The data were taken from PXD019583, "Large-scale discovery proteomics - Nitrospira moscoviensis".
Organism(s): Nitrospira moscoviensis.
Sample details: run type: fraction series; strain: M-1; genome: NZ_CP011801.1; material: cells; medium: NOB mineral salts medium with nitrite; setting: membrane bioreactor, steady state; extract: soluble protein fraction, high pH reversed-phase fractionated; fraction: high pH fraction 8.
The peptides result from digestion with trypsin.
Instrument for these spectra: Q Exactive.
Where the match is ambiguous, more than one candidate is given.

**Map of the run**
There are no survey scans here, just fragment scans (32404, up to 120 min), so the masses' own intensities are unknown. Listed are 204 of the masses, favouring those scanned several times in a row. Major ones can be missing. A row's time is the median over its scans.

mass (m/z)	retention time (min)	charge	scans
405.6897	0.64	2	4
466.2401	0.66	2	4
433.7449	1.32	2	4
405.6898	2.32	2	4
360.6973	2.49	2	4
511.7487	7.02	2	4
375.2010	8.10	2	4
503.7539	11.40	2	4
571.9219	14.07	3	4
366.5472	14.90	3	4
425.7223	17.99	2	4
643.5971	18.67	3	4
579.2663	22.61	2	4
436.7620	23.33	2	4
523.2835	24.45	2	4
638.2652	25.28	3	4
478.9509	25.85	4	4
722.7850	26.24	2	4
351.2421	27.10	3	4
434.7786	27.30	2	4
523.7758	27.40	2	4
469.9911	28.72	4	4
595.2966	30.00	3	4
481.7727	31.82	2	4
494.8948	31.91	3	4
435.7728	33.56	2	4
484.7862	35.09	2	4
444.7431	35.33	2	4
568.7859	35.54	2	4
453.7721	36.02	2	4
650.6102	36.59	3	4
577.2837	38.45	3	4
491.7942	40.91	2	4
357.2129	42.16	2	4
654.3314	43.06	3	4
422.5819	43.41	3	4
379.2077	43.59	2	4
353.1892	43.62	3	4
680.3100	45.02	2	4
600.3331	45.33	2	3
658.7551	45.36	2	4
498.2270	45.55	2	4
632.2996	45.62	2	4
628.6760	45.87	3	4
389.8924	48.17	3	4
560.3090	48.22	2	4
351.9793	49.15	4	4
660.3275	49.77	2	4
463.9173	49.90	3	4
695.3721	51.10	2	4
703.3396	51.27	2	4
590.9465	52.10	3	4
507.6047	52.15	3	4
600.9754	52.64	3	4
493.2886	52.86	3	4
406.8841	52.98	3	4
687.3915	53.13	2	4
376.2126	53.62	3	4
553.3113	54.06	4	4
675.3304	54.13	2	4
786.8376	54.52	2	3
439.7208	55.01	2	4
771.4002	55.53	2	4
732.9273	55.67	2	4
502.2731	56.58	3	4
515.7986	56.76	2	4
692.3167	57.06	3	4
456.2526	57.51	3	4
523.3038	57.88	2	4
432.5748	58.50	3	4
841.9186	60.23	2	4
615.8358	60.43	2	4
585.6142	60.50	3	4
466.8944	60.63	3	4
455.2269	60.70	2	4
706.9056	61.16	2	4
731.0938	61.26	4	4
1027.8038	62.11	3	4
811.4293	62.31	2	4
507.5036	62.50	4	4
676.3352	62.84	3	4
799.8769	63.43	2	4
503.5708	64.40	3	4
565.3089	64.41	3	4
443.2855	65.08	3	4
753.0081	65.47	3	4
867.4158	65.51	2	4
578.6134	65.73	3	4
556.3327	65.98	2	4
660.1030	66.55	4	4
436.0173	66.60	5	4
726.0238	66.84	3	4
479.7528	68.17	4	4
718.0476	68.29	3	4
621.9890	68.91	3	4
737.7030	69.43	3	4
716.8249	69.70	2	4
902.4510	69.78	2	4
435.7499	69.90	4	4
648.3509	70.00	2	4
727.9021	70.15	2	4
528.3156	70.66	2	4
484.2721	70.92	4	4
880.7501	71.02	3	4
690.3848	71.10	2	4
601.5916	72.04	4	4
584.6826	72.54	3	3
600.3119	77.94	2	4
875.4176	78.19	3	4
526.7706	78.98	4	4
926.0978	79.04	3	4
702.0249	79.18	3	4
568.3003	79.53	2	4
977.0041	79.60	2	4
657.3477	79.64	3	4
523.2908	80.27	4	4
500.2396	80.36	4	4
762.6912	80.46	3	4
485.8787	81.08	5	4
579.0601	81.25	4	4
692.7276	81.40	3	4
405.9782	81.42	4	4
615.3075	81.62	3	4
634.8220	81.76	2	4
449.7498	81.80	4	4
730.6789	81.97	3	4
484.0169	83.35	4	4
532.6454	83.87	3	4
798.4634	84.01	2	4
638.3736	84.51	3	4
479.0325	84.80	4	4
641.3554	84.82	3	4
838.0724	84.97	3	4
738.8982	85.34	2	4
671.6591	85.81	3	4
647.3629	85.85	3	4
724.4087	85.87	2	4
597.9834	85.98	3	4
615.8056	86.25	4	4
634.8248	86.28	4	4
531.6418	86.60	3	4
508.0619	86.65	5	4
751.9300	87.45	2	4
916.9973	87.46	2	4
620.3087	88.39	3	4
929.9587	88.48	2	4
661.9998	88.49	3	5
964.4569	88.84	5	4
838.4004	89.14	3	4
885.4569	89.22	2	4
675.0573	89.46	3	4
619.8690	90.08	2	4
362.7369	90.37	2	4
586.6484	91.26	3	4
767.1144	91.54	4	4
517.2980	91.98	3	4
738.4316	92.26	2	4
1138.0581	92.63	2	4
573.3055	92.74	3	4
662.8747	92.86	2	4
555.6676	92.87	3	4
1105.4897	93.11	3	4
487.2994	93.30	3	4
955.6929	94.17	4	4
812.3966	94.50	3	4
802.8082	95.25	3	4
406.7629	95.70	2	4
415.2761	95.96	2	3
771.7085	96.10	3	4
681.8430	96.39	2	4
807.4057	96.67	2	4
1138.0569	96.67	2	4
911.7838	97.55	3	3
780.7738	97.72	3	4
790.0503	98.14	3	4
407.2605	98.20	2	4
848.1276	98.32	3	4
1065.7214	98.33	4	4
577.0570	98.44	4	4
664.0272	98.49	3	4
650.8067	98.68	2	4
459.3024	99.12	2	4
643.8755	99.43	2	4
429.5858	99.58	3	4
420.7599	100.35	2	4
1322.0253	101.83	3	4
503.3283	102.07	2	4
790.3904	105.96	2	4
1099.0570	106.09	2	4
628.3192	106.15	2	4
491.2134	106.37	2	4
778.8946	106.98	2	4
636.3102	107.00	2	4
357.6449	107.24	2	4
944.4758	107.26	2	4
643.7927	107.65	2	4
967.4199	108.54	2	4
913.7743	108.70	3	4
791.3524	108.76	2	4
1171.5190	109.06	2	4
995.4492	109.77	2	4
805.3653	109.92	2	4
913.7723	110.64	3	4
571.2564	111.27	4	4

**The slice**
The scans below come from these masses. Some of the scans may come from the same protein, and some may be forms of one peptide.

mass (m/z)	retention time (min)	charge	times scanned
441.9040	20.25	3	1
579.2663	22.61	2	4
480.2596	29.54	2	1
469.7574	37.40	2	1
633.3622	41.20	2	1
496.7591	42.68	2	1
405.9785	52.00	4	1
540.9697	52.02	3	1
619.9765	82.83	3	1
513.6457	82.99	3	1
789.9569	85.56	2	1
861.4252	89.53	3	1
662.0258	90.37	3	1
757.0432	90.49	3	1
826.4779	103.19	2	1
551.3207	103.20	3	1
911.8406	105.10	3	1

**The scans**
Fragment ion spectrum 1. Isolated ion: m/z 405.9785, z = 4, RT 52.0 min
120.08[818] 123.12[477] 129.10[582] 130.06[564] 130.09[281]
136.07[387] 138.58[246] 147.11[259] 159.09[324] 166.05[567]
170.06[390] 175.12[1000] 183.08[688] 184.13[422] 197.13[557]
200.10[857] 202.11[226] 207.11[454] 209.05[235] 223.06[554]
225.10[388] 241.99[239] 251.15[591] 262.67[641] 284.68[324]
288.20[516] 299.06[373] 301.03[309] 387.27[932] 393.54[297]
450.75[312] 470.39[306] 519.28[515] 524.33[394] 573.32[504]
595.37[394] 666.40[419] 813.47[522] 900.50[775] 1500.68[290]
Proposed sequence: AQIGTLHSFAAHVLR (confidence 99%)
Matched peaks:
ion	m/z
F immonium	120.08
y(1)	175.12
b(2)-NH3	183.08
b(2)	200.10
HS internal	225.10
LH internal	251.15
y(4)++	262.67
y(2)	288.20
y(3)	387.27
y(8)++	450.75
y(9)++	519.28
y(4)	524.33
y(5)	595.37
y(6)	666.40
y(7)	813.47
y(8)	900.50

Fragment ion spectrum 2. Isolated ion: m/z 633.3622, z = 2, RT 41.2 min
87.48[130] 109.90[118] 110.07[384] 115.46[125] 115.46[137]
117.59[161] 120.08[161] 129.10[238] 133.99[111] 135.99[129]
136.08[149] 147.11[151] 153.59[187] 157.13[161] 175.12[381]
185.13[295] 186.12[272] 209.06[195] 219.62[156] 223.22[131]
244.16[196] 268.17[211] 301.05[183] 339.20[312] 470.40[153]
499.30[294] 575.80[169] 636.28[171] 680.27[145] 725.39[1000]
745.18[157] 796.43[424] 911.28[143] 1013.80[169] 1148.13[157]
Proposed sequence: LAATLAPEPAGVR (confidence 90%)
Matched peaks:
ion	m/z
a(2)	157.13
y(1)	175.12
b(2)	185.13
b(4)-H2O	339.20
y(5)	499.30
y(7)	725.39
y(8)	796.43

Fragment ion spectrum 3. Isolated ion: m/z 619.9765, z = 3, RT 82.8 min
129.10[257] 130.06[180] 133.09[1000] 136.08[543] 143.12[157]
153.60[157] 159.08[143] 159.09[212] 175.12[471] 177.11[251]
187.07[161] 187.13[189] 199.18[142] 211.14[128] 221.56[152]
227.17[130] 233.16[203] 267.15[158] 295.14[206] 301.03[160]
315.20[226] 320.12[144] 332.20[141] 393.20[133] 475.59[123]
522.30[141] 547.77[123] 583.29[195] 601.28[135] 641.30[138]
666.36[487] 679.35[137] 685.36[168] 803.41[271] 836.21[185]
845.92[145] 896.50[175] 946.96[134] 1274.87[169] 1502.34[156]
Proposed sequence: GDFFLLAGAYHTVYQR (confidence 90%)
Matched peaks:
ion	m/z
Y immonium	136.08
y(1)	175.12
b(3)	320.12
y(6)-H2O++	393.20
y(9)++	547.77
y(10)++	583.29
y(5)	666.36
y(6)	803.41

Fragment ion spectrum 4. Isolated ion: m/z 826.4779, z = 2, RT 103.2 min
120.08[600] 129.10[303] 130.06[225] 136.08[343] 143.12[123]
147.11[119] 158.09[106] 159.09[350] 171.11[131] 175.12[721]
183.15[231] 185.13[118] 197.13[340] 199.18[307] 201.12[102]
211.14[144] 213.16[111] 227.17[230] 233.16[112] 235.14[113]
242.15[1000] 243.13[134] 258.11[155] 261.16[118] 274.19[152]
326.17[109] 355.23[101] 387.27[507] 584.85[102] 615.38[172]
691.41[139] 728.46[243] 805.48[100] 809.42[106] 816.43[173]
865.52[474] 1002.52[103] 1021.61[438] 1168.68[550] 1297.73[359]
Proposed sequence: GALLEFGVHLLDLVR (confidence 99%)
Matched peaks:
ion	m/z
F immonium	120.08
y(1)-NH3	158.09
y(1)	175.12
AL internal	185.13
LL-CO internal	199.18
LV internal	213.16
LL internal	227.17
b(3)	242.15
LE internal	243.13
y(2)	274.19
b(4)	355.23
y(3)	387.27
y(10)++	584.85
y(5)	615.38
y(6)	728.46
y(7)	865.52
y(9)	1021.61
y(10)	1168.68
y(11)	1297.73

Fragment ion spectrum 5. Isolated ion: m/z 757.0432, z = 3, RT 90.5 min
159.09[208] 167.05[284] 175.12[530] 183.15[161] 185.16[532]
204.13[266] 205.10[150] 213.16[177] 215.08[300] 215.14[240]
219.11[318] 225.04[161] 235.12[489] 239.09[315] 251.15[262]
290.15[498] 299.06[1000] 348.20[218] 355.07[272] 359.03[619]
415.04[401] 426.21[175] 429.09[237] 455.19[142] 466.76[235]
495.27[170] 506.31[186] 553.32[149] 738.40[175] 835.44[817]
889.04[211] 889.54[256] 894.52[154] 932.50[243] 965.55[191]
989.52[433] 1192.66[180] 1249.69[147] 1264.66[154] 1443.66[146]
Proposed sequence: MTVPHLFPNQDGPPTMALFR (confidence 90%)
Matched peaks:
ion	m/z
y(1)	175.12
a(2)	205.10
b(2)-H2O	215.08
PHL internal	348.20
PNQD internal	455.19
y(8)++	466.76
y(9)++	495.27
y(4)	506.31
y(6)	738.40
y(7)	835.44
y(8)	932.50
y(9)	989.52

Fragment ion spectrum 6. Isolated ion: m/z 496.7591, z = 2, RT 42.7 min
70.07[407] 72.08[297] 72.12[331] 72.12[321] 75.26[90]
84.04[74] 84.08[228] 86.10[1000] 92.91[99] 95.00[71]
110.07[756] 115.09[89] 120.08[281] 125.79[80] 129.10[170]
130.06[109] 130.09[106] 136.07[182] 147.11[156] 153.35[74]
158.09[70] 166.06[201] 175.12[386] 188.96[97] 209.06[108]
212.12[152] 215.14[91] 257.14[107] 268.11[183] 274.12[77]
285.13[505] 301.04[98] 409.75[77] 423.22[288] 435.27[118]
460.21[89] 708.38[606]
Proposed sequence: FHC(cam)LFLR (confidence 95%)
Matched peaks:
ion	m/z
L/I immonium	86.10
H immonium	110.07
F immonium	120.08
y(1)-NH3	158.09
y(1)	175.12
a(2)	257.14
C(cam)L internal	274.12
b(2)	285.13
y(6)++	423.22
y(3)	435.27
y(5)	708.38

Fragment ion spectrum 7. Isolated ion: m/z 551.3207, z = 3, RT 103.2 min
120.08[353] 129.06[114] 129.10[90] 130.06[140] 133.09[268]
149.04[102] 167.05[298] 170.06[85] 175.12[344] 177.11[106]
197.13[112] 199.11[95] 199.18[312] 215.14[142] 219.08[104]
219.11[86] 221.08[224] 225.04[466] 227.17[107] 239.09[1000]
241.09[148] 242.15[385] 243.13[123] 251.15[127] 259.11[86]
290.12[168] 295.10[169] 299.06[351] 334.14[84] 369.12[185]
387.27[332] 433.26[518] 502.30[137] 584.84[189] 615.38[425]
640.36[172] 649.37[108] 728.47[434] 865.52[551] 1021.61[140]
Same neutral mass as scan 4, at another charge and at about the same time. The peaks in common include scan 4's b(3), y(1), y(3), y(5), y(6), y(7), y(9) and y(10)++.
Proposed sequence: GALLEFGVHLLDLVR (confidence 99%)
Matched peaks:
ion	m/z
F immonium	120.08
b(2)	129.06
y(1)	175.12
LL-CO internal	199.18
LE-CO internal	215.14
LL internal	227.17
b(3)	242.15
LE internal	243.13
HL internal	251.15
EFG internal	334.14
y(3)	387.27
y(7)++	433.26
y(4)	502.30
y(10)++	584.84
y(5)	615.38
y(11)-H2O++	640.36
y(11)++	649.37
y(6)	728.47
y(7)	865.52
y(9)	1021.61

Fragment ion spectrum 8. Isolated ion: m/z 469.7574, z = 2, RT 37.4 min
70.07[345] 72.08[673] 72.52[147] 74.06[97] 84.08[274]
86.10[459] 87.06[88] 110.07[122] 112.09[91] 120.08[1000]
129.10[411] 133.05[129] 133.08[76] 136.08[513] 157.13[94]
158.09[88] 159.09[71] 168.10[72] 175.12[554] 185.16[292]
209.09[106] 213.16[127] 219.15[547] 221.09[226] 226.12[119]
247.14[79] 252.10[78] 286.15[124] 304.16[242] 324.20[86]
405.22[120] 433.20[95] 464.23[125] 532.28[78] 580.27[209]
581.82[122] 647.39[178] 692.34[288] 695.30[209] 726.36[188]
Proposed sequence: VLYVGMTR (confidence 40%)
Matched peaks:
ion	m/z
V immonium	72.08
T immonium	74.06
L/I immonium	86.10
R-NH3 immonium	112.09
Y immonium	136.08
y(1)-NH3	158.09
y(1)	175.12
a(2)	185.16
b(2)	213.16
y(4)	464.23
y(6)	726.36

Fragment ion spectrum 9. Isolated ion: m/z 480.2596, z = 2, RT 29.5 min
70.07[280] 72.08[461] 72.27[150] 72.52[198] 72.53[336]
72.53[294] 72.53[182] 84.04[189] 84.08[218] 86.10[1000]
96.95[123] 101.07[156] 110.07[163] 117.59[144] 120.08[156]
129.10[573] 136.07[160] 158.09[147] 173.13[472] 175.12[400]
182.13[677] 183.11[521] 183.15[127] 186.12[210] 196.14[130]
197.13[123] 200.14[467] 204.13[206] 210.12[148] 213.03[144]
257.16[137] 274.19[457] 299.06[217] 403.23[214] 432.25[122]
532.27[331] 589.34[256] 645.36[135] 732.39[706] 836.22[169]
Proposed sequence: QVSLEEVR (confidence 99%)
Matched peaks:
ion	m/z
V immonium	72.08
E-H2O immonium	84.04
L/I immonium	86.10
a(1)	101.07
y(1)-NH3	158.09
y(1)	175.12
a(2)	200.14
b(2)-H2O	210.12
y(2)-NH3	257.16
y(2)	274.19
y(3)	403.23
y(4)	532.27
y(5)	645.36
y(6)	732.39

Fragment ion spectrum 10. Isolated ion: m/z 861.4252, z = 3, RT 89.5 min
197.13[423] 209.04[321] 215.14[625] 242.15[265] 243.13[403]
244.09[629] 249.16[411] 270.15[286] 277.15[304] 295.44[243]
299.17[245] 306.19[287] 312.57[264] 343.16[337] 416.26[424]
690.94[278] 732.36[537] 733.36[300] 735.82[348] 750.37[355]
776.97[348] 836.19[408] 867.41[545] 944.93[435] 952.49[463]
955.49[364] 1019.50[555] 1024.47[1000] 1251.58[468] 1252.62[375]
Proposed sequence: no confident match

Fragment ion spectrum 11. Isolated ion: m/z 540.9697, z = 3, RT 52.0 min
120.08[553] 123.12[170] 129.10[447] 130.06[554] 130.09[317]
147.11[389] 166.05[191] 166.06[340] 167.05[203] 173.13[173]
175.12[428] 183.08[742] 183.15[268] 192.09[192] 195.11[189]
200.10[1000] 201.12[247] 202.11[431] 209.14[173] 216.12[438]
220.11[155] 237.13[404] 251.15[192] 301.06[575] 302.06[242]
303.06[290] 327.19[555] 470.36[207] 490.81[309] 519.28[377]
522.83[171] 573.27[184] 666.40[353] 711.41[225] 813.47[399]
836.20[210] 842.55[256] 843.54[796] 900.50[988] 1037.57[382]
Same neutral mass as scan 1, in a different charge state and at about the same time. Shared peaks include scan 1's b(2), y(1), y(6), y(7), y(8) and y(9)++.
Proposed sequence: AQIGTLHSFAAHVLR (confidence 90%)
Matched peaks:
ion	m/z
F immonium	120.08
y(1)	175.12
b(2)-NH3	183.08
b(2)	200.10
y(9)++	519.28
y(6)	666.40
y(13)++	711.41
y(7)	813.47
y(8)	900.50
y(9)	1037.57

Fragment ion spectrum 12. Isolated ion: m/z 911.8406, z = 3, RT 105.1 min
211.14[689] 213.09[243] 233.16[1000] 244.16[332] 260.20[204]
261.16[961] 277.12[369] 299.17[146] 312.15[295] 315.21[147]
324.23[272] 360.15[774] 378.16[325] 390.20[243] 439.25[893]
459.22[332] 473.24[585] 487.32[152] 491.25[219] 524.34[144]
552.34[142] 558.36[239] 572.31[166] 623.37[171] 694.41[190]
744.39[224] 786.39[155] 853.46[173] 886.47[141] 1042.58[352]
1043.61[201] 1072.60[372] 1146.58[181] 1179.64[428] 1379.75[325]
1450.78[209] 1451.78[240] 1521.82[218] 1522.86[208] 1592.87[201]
Proposed sequence: IFETVPLLDLAAASLHGEQAVANLLK (confidence 99%)
Matched peaks:
ion	m/z
PL internal	211.14
a(2)	233.16
y(4)++	244.16
y(2)	260.20
b(2)	261.16
FE internal	277.12
QAV internal	299.17
PLL internal	324.23
FET-H2O internal	360.15
FET internal	378.16
b(3)	390.20
PLLD internal	439.25
b(4)-H2O	473.24
y(4)	487.32
b(4)	491.25
PLLDL internal	552.34
y(5)	558.36
b(5)-H2O	572.31
PLLDLA internal	623.37
y(10)	1042.58
y(21)++	1072.60
y(11)	1179.64
y(13)	1379.75
y(14)	1450.78
y(14) M+1	1451.78
y(15)	1521.82
y(16)	1592.87

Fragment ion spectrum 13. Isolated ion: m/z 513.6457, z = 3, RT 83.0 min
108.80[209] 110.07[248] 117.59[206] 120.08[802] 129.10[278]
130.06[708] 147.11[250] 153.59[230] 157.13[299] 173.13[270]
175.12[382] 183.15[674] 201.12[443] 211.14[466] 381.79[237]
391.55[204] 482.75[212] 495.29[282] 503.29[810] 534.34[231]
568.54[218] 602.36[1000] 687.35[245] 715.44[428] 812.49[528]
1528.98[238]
Proposed sequence: QALSLLTPLVTQVR (confidence 90%)
Matched peaks:
ion	m/z
y(1)	175.12
b(5)-H2O	495.29
y(4)	503.29
y(5)	602.36
y(6)	715.44
y(7)	812.49

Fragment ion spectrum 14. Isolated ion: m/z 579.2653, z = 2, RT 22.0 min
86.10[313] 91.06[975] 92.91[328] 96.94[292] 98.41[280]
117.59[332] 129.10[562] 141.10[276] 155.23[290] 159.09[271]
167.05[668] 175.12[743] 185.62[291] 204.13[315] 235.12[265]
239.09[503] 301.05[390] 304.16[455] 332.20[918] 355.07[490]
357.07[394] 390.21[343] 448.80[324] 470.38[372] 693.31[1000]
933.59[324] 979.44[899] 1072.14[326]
Proposed sequence: not identified

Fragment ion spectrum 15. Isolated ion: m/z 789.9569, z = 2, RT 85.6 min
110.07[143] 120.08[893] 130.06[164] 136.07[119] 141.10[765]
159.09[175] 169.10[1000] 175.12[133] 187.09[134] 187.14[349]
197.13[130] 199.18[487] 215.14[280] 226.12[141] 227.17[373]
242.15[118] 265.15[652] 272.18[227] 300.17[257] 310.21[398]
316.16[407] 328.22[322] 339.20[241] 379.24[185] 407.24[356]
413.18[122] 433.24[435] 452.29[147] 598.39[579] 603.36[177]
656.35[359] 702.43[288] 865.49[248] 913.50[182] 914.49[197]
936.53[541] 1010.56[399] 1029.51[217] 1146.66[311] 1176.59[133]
Proposed sequence: VIGHPVVYAPLPAFV (confidence 90%)
Matched peaks:
ion	m/z
H immonium	110.07
F immonium	120.08
Y immonium	136.07
y(2)	265.15
PAF internal	316.16
b(4)	407.24
y(4)	433.24
b(6)	603.36
b(7)	702.43
b(8)	865.49
b(9)	936.53
b(11)	1146.66

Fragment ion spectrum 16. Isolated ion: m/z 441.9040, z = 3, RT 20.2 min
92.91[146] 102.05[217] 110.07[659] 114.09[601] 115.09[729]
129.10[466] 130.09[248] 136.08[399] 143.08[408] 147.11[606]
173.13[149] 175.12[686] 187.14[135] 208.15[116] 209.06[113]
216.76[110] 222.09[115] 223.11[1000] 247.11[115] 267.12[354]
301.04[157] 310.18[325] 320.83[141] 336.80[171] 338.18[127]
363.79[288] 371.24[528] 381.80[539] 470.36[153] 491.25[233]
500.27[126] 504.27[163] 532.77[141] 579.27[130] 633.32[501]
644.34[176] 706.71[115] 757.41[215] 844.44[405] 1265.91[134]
Proposed sequence: AAVTHSLGSEPVR (confidence 99%)
Matched peaks:
ion	m/z
E immonium	102.05
H immonium	110.07
a(2)	115.09
b(2)	143.08
y(1)	175.12
VTH internal	338.18
y(3)	371.24
y(9)++	491.25
y(4)	500.27
y(10)-H2O++	532.77
y(6)	644.34
y(7)	757.41
y(8)	844.44

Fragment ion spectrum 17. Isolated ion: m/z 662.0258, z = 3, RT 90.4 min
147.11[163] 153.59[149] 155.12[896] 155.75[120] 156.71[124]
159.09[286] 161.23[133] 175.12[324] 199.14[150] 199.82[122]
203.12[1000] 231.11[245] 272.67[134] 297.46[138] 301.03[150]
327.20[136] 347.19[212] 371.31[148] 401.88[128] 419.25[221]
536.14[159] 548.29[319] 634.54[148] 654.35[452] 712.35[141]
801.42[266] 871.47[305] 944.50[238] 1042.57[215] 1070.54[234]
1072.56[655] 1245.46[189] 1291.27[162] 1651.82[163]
Proposed sequence: KVEQMLAAAAGLFGHLAEK (confidence 90%)
Matched peaks:
ion	m/z
y(1)	147.11
y(3)	347.19
y(6)	654.35
y(7)	801.42
b(8)	871.47
y(10)	1042.57

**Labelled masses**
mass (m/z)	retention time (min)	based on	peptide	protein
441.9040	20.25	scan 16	AAVTHSLGSEPVR	DNA 3'-5' helicase (A0A0K2GCJ6)
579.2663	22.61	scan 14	unknown	-
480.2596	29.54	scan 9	QVSLEEVR	DNA 3'-5' helicase (A0A0K2GCJ6)
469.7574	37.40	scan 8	VLYVGMTR (only a guess)	DNA 3'-5' helicase (A0A0K2GCJ6), if the peptide is right
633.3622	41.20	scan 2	LAATLAPEPAGVR	Uncharacterized protein (A0A0K2G7S2)
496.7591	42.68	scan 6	FHC(cam)LFLR	DNA 3'-5' helicase (A0A0K2GCJ6)
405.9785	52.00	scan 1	AQIGTLHSFAAHVLR	DNA 3'-5' helicase (A0A0K2GCJ6)
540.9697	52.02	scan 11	AQIGTLHSFAAHVLR	DNA 3'-5' helicase (A0A0K2GCJ6)
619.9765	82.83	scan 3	GDFFLLAGAYHTVYQR	Uncharacterized protein (A0A0K2G7S2)
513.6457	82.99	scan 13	QALSLLTPLVTQVR	DNA 3'-5' helicase (A0A0K2GCJ6)
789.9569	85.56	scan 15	VIGHPVVYAPLPAFV	Uncharacterized protein (A0A0K2G7S2)
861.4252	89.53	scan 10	unknown	-
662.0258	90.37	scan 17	KVEQMLAAAAGLFGHLAEK	DNA 3'-5' helicase (A0A0K2GCJ6)
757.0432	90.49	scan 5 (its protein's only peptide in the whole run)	MTVPHLFPNQDGPPTMALFR	Uncharacterized protein (A0A0K2GHJ6) (rests on one peptide)
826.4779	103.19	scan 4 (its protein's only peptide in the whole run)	GALLEFGVHLLDLVR	Putative Oxidoreductase, GFO/IDH/MOCA family (A0A0K2GCG9) (rests on one peptide)
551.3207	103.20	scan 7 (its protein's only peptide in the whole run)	GALLEFGVHLLDLVR	Putative Oxidoreductase, GFO/IDH/MOCA family (A0A0K2GCG9) (rests on one peptide)
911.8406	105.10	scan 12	IFETVPLLDLAAASLHGEQAVANLLK	DNA 3'-5' helicase (A0A0K2GCJ6)

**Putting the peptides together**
- Scans 1, 6, 9, 11, 12, 13, 16 and 17: 7 peptides of DNA 3'-5' helicase (NITMOv2_2264, A0A0K2GCJ6). These scans cover residues 127-141, 193-200, 253-271, 326-339, 679-704 and 1097-1116 of its 1123 residues. Scan 8 may belong here too.
- Scans 2, 3 and 15: 3 peptides of Uncharacterized protein (NITMOv2_0585, A0A0K2G7S2). These scans cover residues 75-90, 223-235 and 339-353 of its 353 residues.